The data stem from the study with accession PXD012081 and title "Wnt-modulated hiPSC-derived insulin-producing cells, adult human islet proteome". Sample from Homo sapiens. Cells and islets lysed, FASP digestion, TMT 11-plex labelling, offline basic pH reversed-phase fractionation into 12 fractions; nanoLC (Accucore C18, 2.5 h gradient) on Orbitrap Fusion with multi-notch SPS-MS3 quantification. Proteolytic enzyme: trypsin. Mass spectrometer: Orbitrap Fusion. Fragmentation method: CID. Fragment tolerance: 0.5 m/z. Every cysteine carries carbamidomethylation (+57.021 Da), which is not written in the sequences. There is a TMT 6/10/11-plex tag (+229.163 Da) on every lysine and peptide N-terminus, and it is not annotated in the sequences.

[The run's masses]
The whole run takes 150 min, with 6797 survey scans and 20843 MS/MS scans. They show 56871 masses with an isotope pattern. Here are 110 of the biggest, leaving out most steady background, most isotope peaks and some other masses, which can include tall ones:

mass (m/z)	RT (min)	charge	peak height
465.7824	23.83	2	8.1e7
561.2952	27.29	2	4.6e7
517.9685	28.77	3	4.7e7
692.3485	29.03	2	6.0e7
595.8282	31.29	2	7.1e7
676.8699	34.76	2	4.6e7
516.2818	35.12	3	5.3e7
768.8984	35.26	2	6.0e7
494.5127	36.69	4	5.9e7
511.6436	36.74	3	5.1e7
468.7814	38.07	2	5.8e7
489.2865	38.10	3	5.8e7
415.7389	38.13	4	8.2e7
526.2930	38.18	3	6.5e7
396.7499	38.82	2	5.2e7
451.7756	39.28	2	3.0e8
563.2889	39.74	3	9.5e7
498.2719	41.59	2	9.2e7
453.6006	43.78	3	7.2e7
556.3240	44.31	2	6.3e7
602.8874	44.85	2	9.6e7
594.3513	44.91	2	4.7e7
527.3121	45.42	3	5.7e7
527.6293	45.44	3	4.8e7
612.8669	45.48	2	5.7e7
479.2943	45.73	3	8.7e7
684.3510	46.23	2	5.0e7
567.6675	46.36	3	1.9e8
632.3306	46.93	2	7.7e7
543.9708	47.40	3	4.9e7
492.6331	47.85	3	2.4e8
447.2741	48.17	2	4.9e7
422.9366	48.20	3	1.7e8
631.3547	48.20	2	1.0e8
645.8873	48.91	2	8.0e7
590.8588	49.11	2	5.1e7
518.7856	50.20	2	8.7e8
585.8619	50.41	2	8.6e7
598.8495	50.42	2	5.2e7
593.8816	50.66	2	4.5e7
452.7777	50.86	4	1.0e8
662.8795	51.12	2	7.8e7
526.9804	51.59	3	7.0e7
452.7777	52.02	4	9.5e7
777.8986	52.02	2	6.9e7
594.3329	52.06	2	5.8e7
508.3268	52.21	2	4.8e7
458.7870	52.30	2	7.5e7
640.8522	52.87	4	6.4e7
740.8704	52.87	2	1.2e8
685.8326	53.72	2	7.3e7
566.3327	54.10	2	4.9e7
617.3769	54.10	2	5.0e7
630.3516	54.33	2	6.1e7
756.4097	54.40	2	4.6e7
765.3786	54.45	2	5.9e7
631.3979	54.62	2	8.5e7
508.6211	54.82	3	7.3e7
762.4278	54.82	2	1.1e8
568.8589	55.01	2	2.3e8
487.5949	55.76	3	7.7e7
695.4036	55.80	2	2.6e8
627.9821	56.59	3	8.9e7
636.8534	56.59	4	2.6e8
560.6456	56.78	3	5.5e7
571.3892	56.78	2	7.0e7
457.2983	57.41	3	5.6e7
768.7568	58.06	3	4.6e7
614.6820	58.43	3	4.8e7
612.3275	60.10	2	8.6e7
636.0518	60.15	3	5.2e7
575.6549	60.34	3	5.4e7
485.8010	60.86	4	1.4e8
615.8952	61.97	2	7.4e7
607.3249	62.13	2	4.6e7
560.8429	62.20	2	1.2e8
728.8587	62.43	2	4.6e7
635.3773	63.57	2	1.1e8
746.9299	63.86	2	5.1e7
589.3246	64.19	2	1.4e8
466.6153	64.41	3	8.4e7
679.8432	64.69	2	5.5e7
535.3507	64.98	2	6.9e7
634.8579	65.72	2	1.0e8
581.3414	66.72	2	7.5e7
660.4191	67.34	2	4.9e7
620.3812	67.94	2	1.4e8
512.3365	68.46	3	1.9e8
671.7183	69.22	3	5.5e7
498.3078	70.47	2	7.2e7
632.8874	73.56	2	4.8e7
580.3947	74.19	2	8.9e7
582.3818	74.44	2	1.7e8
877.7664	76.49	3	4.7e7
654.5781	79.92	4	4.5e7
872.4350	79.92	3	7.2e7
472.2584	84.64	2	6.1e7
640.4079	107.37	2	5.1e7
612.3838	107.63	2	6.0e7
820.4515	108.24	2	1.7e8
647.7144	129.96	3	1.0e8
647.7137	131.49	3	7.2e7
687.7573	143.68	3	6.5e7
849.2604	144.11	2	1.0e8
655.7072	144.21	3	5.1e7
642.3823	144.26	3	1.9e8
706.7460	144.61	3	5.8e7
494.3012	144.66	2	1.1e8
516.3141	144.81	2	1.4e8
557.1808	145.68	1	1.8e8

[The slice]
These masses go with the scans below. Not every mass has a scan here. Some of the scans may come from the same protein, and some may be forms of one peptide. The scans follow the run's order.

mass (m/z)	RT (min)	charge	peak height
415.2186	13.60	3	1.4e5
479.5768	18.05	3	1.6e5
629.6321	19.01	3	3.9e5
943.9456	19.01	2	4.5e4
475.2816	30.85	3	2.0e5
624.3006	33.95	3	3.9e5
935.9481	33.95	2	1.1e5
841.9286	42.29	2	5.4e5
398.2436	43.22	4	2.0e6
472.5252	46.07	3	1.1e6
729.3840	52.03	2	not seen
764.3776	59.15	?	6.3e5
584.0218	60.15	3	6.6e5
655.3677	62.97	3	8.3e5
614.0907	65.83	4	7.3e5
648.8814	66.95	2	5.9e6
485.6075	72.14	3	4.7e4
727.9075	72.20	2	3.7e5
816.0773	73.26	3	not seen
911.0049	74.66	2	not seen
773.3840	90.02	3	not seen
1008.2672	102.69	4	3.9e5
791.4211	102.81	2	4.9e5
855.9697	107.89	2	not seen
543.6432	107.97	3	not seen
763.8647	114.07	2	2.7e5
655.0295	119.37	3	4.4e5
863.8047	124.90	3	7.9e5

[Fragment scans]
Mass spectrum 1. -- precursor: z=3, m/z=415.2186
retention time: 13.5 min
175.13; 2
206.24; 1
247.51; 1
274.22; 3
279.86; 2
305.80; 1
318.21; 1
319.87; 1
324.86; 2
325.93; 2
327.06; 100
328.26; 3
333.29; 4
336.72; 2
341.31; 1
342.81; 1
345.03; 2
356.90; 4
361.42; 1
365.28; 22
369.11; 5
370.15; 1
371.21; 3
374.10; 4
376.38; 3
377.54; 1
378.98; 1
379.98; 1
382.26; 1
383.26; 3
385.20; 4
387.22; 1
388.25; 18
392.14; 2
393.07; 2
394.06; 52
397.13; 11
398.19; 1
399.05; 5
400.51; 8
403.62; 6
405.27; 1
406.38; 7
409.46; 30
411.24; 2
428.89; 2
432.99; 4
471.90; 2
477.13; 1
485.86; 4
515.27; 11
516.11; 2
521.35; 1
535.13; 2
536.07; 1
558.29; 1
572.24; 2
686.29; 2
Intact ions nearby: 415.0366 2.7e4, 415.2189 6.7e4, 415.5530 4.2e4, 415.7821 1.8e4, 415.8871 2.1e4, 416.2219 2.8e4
Leading candidate: GIDGNM[Oxidation]HVR [99%]
Peak identities:
- y1, 175.13
- y2, 274.22
- y5^2, 336.72
- y6^2, 365.28
- b2, 400.51
- precursor-H2O^3, 409.46
- y3, 411.24
- b7^2, 485.86
- b3, 515.27
- b3 13C, 516.11
- b5, 686.29

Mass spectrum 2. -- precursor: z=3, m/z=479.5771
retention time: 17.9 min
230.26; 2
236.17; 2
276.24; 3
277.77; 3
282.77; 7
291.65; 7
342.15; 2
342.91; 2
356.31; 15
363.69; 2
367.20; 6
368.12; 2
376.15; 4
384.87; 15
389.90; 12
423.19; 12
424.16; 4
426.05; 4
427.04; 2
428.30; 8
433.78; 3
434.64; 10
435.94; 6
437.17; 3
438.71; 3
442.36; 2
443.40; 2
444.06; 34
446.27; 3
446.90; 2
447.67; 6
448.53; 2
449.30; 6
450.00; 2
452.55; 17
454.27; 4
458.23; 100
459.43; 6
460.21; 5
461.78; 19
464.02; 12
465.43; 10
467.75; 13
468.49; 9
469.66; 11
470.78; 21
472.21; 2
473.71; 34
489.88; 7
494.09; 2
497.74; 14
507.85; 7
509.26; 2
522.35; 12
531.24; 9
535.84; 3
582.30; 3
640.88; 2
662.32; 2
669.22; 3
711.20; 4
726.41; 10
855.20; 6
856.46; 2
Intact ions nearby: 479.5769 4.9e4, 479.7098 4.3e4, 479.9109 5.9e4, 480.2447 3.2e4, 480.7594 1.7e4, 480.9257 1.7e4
Leading candidate: HSQEGM[Oxidation]VFTR [99%]
Peak identities:
- y2, 276.24
- b4^2, 356.31
- b1, 367.20
- b1 13C, 368.12
- b5^2, 384.87
- y3, 423.19
- y3 13C, 424.16
- y7^2, 428.30
- b2, 454.27
- b6^2, 458.23
- precursor-H2O^3, 473.71
- b7^2, 507.85
- y4, 522.35
- y9^2, 535.84
- b3, 582.30
- y6, 726.41

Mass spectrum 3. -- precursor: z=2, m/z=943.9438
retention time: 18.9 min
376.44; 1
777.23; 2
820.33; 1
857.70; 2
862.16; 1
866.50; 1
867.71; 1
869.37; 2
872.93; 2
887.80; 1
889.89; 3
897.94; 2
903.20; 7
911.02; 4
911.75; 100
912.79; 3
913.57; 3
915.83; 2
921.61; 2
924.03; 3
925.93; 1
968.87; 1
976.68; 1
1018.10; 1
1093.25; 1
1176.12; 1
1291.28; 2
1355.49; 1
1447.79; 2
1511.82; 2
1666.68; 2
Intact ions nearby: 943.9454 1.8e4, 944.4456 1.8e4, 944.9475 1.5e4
Leading candidate: SQSPTCQM[Oxidation]CGEK [90%]
Peak identities:
- y1, 376.44

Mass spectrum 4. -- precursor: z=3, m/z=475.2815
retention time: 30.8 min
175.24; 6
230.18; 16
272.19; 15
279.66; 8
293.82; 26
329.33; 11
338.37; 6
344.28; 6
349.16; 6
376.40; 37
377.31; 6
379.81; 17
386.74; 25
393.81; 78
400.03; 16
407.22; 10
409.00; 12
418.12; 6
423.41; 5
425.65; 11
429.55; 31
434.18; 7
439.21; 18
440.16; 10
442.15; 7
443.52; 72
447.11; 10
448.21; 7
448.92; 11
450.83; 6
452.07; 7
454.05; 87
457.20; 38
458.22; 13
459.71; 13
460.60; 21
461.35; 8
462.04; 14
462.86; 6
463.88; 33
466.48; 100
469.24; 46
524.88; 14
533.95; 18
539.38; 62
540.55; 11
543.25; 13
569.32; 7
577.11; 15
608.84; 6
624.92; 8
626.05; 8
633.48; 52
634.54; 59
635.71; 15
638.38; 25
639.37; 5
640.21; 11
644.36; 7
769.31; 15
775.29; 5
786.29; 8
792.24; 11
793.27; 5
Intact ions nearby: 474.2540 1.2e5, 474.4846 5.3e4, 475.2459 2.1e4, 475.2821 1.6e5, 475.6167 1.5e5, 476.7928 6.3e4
Leading candidate: RAEAEVYK [99%]
Peak identities:
- b3^2, 293.82
- b4^2, 329.33
- y1, 376.40
- y1 13C, 377.31
- b5^2, 393.81
- b6^2, 443.52
- b2, 457.20
- b2 13C, 458.22
- precursor-H2O^3, 469.24
- b7^2, 524.88
- y2, 539.38
- y2 13C, 540.55
- b3-NH3, 569.32
- y3, 638.38
- b5, 786.29

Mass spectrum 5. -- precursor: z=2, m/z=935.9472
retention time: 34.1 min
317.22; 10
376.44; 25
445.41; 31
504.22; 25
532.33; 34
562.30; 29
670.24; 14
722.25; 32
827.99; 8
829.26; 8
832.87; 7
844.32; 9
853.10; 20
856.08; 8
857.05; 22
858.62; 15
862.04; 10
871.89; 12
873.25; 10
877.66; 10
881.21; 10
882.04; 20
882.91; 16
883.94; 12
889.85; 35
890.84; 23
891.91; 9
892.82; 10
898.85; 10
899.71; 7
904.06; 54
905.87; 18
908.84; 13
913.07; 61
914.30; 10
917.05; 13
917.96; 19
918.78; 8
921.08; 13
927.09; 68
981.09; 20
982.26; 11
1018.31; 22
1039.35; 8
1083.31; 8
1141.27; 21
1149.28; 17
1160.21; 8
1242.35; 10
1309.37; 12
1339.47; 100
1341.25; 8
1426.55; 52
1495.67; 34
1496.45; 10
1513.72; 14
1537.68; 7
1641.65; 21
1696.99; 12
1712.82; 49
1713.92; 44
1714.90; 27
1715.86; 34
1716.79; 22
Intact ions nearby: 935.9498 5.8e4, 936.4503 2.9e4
Leading candidate: SQSPTCQMCGEK [99%]
Peak identities:
- b1, 317.22
- y1, 376.44
- b2, 445.41
- a3, 504.22
- b3, 532.33
- y3, 562.30
- y9^2, 670.24
- y4, 722.25
- b6-NH3, 873.25
- precursor-H2O^2, 927.09
- b7, 1018.31
- y7, 1141.27
- b8, 1149.28
- y8, 1242.35
- b9, 1309.37
- y9, 1339.47
- y10, 1426.55
- b11, 1495.67
- y11-NH3, 1537.68

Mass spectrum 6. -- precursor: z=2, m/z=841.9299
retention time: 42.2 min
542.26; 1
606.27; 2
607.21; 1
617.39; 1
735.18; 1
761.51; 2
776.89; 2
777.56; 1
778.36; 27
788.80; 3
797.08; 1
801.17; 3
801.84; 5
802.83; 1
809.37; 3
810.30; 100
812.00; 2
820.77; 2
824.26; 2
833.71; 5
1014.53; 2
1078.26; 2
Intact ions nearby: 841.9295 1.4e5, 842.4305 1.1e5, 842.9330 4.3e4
Leading candidate: NM[Oxidation]DSM[Oxidation]PELQK [60%]
Peak identities: no ion series assigned

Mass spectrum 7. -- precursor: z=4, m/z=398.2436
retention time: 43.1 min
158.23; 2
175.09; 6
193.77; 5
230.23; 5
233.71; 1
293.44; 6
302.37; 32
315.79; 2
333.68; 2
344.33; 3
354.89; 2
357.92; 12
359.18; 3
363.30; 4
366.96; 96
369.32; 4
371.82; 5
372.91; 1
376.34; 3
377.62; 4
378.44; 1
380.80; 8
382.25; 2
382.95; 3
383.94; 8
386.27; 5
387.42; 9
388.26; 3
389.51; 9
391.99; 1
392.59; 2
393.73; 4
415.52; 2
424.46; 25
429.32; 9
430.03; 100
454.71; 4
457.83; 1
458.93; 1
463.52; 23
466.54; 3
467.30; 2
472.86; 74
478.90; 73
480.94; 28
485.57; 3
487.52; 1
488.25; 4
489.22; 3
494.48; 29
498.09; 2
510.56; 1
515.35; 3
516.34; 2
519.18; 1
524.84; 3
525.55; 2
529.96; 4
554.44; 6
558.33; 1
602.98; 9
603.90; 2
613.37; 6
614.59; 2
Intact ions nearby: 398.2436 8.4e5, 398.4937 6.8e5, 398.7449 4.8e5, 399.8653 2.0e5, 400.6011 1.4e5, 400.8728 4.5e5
Leading candidate: RPFIDEAKR [99%]
Peak identities:
- y1, 175.09
- y3^2, 302.37
- y4-H2O^2, 357.92
- y4^2, 366.96
- b1, 386.27
- y5^2, 424.46
- b5^2, 430.03
- b8^3, 472.86
- y6^2, 480.94
- b6^2, 494.48
- y7^2, 554.44
- y8^2, 602.98
- b3-NH3, 613.37

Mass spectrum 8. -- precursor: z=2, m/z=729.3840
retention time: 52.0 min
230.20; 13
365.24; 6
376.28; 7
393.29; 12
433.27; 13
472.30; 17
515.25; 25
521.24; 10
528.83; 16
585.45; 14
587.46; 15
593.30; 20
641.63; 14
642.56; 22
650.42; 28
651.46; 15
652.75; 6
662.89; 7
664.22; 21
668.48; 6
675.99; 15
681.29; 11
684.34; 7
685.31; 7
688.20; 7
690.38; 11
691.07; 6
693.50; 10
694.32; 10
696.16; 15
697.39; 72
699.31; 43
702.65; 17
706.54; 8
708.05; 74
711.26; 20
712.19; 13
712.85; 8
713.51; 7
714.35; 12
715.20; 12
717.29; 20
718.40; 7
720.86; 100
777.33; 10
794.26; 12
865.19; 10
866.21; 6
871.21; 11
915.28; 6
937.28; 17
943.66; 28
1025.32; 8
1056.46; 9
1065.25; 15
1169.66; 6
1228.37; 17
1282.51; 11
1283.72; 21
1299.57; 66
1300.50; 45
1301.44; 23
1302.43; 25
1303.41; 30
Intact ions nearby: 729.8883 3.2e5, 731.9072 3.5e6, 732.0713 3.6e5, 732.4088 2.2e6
Leading candidate: YQCLACGK [99%]
Peak identities:
- a1, 365.24
- y1, 376.28
- b1, 393.29
- y2, 433.27
- b2, 521.24
- y3, 593.30
- y4 or b3-NH3, 664.22
- b3, 681.29
- y5, 777.33
- b4, 794.26
- b5, 865.19
- b5 13C, 866.21
- y6, 937.28
- b6, 1025.32
- y7 or b7-NH3, 1065.25

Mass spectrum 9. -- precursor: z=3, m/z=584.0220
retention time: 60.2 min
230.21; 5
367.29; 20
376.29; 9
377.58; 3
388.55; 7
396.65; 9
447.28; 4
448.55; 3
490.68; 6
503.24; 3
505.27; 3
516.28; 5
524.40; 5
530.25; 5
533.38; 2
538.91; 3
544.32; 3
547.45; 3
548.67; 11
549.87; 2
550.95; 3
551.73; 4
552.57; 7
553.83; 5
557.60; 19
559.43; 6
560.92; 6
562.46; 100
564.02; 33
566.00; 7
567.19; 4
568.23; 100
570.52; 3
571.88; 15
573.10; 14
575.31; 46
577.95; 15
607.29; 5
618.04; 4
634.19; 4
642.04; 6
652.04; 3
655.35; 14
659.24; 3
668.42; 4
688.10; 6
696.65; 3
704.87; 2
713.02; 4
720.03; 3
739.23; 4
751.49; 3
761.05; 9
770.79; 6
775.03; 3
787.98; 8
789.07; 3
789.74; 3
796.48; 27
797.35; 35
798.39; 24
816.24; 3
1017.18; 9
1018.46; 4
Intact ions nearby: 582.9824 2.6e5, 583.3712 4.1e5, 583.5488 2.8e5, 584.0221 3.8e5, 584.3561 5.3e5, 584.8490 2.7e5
Leading candidate: GQTICIDKK [90%]
Peak identities:
- y2^2, 367.29
- y1, 376.29
- b3, 516.28
- precursor-H2O^3, 577.95
- y6^2, 618.04
- y7^2, 668.42

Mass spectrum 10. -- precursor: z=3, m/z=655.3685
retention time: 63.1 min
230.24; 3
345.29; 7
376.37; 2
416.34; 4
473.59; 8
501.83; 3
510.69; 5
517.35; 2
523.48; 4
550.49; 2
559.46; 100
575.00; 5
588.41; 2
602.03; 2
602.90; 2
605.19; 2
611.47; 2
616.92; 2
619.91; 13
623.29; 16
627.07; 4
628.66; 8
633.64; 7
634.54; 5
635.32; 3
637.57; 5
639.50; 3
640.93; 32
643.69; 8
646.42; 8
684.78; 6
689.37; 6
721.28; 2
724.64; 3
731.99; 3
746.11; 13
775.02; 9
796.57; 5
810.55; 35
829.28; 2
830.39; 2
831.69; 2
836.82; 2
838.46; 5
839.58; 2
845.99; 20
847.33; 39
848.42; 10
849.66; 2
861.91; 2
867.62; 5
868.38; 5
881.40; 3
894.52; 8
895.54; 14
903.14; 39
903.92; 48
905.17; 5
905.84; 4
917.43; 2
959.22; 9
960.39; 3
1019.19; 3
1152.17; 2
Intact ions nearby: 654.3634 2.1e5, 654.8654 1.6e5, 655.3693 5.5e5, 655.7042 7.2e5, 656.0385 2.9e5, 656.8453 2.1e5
Leading candidate: GETAKGDYPLEAVR [99%]
Peak identities:
- y3, 345.29
- b2, 416.34
- b3, 517.35
- b7^2, 559.46
- b4, 588.41
- b8^2, 640.93
- y11^2, 724.64
- b10^2, 746.11
- y12^2, 775.02
- b11^2, 810.55
- b12^2, 845.99
- y7, 847.33
- y7 13C, 848.42
- b13^2, 895.54

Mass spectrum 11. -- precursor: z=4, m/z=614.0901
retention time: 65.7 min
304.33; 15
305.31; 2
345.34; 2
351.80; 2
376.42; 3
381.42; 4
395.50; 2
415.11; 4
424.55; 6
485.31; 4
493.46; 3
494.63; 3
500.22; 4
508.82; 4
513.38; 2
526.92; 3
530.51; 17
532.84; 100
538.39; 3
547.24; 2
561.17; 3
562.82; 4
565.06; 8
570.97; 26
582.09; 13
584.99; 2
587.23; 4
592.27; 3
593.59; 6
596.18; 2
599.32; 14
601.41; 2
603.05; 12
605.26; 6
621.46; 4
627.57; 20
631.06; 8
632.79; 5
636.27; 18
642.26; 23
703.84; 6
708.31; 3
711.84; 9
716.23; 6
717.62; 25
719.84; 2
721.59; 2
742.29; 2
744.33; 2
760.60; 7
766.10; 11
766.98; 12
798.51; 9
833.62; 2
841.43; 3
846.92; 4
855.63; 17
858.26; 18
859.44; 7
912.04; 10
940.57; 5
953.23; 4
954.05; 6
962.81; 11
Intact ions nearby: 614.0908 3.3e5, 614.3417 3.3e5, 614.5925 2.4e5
Leading candidate: DKSPVREPIDNLTPEER [99%]
Peak identities:
- y2, 304.33
- b1, 345.34
- b10^3, 532.84
- b11^3, 570.97
- y10^2, 592.27
- y5, 631.06
- b7^2 or b13-H2O^3, 636.27
- b13^3, 642.26
- b15^3, 717.62
- y6, 744.33
- b10^2, 798.51
- b11^2, 855.63
- y7, 858.26
- y7 13C, 859.44
- b12^2, 912.04
- b13^2, 962.81

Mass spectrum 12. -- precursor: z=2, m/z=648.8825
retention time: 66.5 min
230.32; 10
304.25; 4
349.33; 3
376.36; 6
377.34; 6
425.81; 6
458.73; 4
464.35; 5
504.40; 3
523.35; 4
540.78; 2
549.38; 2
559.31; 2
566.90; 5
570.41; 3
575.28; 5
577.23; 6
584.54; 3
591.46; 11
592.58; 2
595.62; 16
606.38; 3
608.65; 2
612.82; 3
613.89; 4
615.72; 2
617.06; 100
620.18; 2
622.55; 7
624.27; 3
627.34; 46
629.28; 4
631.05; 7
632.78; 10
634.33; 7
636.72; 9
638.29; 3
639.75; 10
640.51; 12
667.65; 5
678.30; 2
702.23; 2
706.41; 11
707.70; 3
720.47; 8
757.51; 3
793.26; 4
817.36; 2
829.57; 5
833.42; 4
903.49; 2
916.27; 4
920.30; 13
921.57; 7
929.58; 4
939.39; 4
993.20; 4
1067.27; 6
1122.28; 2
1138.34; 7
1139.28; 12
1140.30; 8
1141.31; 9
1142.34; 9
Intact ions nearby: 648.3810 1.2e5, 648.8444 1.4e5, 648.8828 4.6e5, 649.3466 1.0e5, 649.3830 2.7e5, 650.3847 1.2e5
Leading candidate: FSLESQK [99%]
Peak identities:
- a1, 349.33
- y1, 376.36
- b1, 377.34
- b2, 464.35
- y2, 504.40
- a3, 549.38
- b3-H2O, 559.31
- y3, 591.46
- y3 13C, 592.58
- precursor-H2O^2, 639.75
- b4, 706.41
- y4, 720.47
- b6, 921.57

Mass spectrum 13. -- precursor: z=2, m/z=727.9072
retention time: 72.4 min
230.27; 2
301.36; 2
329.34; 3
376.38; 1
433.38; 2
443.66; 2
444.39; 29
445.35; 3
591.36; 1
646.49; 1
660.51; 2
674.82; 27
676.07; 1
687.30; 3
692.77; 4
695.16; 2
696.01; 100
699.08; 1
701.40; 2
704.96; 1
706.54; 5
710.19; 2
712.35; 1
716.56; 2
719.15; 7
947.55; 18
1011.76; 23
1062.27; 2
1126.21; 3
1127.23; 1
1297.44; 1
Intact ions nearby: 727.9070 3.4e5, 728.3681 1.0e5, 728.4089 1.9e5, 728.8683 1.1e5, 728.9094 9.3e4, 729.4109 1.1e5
Leading candidate: VN[Deamidated]FAM[Oxidation]NVGK [99%]
Peak identities:
- a1, 301.36
- b1, 329.34
- y1, 376.38
- y2, 433.38
- b2, 444.39
- b2 13C, 445.35
- precursor-H2O^2, 719.15
- y7, 1011.76

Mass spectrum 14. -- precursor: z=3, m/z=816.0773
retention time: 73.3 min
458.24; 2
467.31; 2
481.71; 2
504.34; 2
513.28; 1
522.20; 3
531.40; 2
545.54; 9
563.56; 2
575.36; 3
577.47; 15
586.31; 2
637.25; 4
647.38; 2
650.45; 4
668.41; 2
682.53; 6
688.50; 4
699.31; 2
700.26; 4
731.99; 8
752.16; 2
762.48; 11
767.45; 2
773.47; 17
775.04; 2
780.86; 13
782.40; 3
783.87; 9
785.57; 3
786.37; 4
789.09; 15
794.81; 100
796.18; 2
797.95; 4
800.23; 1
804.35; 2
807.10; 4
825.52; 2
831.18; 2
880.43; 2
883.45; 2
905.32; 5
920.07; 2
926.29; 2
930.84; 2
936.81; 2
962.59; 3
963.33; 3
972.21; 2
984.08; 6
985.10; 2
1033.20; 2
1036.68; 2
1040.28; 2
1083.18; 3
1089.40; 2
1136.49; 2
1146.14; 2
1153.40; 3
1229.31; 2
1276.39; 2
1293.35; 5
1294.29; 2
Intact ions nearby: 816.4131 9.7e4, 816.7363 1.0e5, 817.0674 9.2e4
Leading candidate: KAM[Oxidation]GYQPLVTMDDAM[Oxidation]ER [99%]
Peak identities:
- y4, 522.20
- b6^2, 577.47
- y5, 637.25
- b9^2, 731.99
- b10-H2O^2, 773.47
- b10^2, 782.40
- y13-H2O^2, 783.87
- b12^2, 905.32
- y8, 984.08
- y8 13C, 985.10
- y9, 1083.18
- b6, 1153.40
- y11, 1293.35
- y11 13C, 1294.29

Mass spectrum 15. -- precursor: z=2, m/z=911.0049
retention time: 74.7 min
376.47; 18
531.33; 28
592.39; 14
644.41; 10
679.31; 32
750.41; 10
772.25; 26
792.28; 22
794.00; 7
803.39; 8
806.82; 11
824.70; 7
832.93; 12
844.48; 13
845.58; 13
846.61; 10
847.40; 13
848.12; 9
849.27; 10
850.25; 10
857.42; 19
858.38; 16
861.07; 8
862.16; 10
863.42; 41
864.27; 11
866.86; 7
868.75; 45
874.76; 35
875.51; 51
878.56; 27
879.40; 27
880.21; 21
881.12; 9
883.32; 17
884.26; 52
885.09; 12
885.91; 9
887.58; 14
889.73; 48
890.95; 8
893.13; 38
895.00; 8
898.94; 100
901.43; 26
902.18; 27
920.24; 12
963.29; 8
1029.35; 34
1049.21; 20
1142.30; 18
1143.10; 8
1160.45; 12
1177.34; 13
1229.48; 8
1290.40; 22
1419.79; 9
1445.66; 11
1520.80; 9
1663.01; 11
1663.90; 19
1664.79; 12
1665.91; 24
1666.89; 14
Leading candidate: ATELQEQLSSEK [99%]
Peak identities:
- b3, 531.33
- y3, 592.39
- b4, 644.41
- y4, 679.31
- b5, 772.25
- y5, 792.28
- b6-H2O, 883.32
- b6-NH3, 884.26
- b6-NH3 13C, 885.09
- b6, 901.43
- y6, 920.24
- b7, 1029.35
- y7, 1049.21
- b8, 1142.30
- y8-NH3, 1160.45
- y8, 1177.34
- b9, 1229.48
- y9, 1290.40
- y10, 1419.79
- b11, 1445.66
- y11, 1520.80

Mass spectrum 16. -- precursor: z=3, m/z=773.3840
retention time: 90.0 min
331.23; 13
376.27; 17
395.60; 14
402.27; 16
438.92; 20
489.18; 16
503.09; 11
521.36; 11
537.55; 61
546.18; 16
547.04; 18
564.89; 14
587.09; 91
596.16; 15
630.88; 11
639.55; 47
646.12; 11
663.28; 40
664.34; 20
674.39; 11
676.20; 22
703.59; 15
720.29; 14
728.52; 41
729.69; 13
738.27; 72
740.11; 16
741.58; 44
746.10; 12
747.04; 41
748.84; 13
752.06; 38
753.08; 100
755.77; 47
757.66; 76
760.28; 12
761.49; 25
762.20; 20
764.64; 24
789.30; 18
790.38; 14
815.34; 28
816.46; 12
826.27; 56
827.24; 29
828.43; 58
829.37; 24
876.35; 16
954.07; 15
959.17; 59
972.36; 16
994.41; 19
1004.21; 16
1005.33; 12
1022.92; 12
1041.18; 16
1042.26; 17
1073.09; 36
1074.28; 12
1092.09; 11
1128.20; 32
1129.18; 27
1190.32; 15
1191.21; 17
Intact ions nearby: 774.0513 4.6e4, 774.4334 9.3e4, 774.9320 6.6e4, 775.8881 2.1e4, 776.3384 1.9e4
Leading candidate: LEGM[Oxidation]LSQSVSSQYNM[Oxidation]AGVR [99%]
Peak identities:
- y3, 331.23
- y4, 402.27
- y9^2, 521.36
- y10^2, 564.89
- b10^2, 639.55
- y6, 663.28
- y6 13C, 664.34
- b4, 676.20
- b12^2, 747.04
- b5, 789.30
- y7, 826.27
- y7 13C, 827.24
- b13^2, 828.43
- b6, 876.35
- b15^2, 959.17
- b16^2, 994.41
- b17^2, 1022.92
- y9, 1041.18
- y10, 1128.20
- y10 13C, 1129.18
- b9, 1190.32

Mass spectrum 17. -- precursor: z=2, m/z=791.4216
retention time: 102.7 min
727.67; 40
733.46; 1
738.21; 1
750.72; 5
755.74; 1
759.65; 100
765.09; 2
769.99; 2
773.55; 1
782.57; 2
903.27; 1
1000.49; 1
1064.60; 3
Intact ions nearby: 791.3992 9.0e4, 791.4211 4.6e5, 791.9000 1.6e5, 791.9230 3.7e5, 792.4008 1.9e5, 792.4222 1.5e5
Leading candidate: FLNEM[Oxidation]IAPVM[Oxidation]R [60%]
Peak identities:
- b7, 1064.60

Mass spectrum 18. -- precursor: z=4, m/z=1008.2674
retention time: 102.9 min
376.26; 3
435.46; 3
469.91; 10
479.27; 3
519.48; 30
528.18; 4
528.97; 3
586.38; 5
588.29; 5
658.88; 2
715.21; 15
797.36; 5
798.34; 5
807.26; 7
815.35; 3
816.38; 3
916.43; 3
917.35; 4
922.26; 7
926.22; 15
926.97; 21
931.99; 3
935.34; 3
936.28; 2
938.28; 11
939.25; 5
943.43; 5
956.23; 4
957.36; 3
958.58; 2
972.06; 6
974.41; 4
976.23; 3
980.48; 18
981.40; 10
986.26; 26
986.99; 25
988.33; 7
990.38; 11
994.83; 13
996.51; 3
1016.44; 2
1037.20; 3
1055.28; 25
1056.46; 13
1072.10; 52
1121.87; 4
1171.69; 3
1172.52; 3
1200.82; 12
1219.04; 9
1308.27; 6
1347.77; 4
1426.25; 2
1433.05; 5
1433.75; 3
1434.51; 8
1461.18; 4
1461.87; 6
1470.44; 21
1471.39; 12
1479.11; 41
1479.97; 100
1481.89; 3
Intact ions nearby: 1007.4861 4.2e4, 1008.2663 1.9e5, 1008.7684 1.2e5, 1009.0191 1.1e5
Leading candidate: unidentified

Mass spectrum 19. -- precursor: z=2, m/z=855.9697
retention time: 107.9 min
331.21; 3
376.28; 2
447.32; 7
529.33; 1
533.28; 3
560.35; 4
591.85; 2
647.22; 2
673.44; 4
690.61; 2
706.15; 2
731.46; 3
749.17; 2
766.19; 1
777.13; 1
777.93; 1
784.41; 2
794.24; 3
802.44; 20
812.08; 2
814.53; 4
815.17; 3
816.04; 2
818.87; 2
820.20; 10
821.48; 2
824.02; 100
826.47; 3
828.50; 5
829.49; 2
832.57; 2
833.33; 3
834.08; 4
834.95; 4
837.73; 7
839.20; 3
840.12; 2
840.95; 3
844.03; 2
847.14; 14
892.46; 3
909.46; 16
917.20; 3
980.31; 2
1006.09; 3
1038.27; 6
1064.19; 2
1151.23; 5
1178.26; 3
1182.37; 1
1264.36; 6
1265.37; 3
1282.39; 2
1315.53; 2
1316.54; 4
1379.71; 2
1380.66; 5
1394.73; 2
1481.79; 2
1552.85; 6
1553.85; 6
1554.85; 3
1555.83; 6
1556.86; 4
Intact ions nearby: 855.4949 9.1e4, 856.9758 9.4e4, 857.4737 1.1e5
Leading candidate: SSENFDELLKA [99%]
Peak identities:
- y2, 447.32
- b3, 533.28
- y3, 560.35
- y4, 673.44
- b5, 794.24
- y5, 802.44
- precursor-H2O^2, 847.14
- b6-NH3, 892.46
- b6, 909.46
- b7, 1038.27
- y10, 1394.73

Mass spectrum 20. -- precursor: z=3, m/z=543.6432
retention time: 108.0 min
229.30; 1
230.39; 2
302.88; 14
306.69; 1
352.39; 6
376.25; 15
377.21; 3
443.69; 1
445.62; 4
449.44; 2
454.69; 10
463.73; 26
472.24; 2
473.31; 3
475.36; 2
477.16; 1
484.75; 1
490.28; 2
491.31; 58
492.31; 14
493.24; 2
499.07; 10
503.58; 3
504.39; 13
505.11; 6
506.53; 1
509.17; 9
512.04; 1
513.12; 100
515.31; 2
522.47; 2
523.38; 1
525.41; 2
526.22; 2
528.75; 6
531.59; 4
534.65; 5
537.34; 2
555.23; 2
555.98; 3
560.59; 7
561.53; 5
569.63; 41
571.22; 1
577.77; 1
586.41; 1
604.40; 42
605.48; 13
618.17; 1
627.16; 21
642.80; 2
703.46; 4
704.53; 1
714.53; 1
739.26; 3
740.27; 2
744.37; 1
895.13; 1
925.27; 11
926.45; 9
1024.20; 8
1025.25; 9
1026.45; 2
Leading candidate: M[Oxidation]NIASPGTVHK [35%]; or CIVRHENNK via the M+1 peak [30%]
More than one sequence is compatible with the scan.
Peak identities under the best match:
- b3^2, 302.88
- y1, 376.25
- b2-H2O, 473.31
- b2, 491.31
- b2 13C, 492.31
- y8-H2O^2, 504.39
- b8^2, 509.17
- y2 or y8^2, 513.12
- y9^2, 569.63
- b3, 604.40
- b3 13C, 605.48
- y10^2 or b10^2, 627.16

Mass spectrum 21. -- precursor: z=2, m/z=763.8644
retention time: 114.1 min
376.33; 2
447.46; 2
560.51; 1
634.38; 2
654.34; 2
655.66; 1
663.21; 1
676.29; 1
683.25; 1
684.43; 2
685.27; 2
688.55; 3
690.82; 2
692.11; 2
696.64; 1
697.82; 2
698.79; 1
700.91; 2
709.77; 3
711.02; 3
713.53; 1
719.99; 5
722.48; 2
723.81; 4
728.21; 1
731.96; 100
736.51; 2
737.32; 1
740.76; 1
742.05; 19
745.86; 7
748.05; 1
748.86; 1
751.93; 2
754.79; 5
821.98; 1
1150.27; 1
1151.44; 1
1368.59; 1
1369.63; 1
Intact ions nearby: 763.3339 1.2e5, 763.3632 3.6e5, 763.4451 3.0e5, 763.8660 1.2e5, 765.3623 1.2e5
Leading candidate: unknown

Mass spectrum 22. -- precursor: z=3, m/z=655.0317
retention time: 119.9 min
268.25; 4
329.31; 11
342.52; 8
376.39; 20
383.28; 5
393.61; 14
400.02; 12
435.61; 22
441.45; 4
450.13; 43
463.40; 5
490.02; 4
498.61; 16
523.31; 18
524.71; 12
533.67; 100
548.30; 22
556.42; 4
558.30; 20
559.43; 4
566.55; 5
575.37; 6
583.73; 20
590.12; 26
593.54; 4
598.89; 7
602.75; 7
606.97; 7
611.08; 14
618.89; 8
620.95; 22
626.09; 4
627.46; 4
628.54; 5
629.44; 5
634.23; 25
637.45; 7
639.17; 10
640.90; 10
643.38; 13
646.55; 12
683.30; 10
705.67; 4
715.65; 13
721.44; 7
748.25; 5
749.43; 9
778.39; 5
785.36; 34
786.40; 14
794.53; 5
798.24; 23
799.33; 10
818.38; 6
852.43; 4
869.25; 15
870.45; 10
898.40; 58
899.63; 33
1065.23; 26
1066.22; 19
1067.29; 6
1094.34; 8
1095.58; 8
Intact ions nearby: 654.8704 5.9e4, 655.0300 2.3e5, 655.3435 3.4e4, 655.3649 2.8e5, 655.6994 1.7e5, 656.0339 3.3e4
Leading candidate: SQLVQLPVADCM[Oxidation]K [99%]
Peak identities:
- y1, 376.39
- b6^2, 450.13
- b7^2, 498.61
- y2, 523.31
- y7^2, 533.67
- b8^2, 548.30
- b3, 558.30
- b3 13C, 559.43
- b9^2, 583.73
- y8^2, 590.12
- b10^2, 640.90
- y3, 683.30
- b5, 785.36
- b5 13C, 786.40
- b12^2, 794.53
- y4, 798.24
- y4 13C, 799.33
- y5, 869.25
- y5 13C, 870.45
- b6, 898.40
- y7, 1065.23
- y7 13C, 1066.22

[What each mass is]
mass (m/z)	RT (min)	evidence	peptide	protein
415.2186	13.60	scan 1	GIDGNM[Oxidation]HVR	KIF3A
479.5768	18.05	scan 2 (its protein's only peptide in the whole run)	HSQEGM[Oxidation]VFTR	RPAP2 (rests on one peptide)
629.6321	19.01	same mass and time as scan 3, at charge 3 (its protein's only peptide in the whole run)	SQSPTCQM[Oxidation]CGEK	TSPAN31 (rests on one peptide)
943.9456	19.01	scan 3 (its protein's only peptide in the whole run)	SQSPTCQM[Oxidation]CGEK	TSPAN31 (rests on one peptide)
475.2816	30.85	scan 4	RAEAEVYK	AKAP9
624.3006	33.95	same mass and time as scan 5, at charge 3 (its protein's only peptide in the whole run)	SQSPTCQMCGEK	TSPAN31 (rests on one peptide)
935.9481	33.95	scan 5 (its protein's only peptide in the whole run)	SQSPTCQMCGEK	TSPAN31 (rests on one peptide)
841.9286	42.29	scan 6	NM[Oxidation]DSM[Oxidation]PELQK (uncertain)	UPF1, if the peptide is right
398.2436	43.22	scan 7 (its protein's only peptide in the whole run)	RPFIDEAKR	SOX1 (or a close relative) (rests on one peptide)
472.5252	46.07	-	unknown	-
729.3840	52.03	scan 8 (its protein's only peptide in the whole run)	YQCLACGK	ZBTB33 (rests on one peptide)
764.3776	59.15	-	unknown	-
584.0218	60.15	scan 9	GQTICIDKK	BRMS1L
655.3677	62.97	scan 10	GETAKGDYPLEAVR	PKM
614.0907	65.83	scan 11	DKSPVREPIDNLTPEER	RBM39
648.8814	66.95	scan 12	FSLESQK	AKAP9 (or a close relative)
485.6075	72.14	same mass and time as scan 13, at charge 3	VN[Deamidated]FAM[Oxidation]NVGK	PKM
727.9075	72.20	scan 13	VN[Deamidated]FAM[Oxidation]NVGK	PKM
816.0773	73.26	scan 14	KAM[Oxidation]GYQPLVTMDDAM[Oxidation]ER	NSDHL
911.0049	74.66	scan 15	ATELQEQLSSEK	AKAP9
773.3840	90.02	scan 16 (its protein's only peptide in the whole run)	LEGM[Oxidation]LSQSVSSQYNM[Oxidation]AGVR	CLNS1A (rests on one peptide)
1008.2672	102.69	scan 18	unknown	-
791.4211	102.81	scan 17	FLNEM[Oxidation]IAPVM[Oxidation]R (uncertain)	PCYOX1, if the peptide is right
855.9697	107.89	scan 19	SSENFDELLKA	CRABP1
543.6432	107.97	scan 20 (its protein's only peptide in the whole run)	M[Oxidation]NIASPGTVHK (only a guess)	SNRK, if the peptide is right (rests on one peptide)
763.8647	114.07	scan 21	unknown	-
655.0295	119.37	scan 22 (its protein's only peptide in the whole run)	SQLVQLPVADCM[Oxidation]K	SEMA4C (rests on one peptide)
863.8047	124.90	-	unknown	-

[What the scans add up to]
- Scans 4, 12 and 15: 3 peptides of A-kinase anchor protein 9 (AKAP9, Q99996). These scans cover residues 3147-3158, 3247-3253 and 3668-3675 of its 3907 residues. 1 of the peptides could also come from a close relative.
- Scans 10 and 13: 2 peptides of Pyruvate kinase PKM (PKM, P14618). These scans cover residues 363-376 and 490-498 of its 531 residues.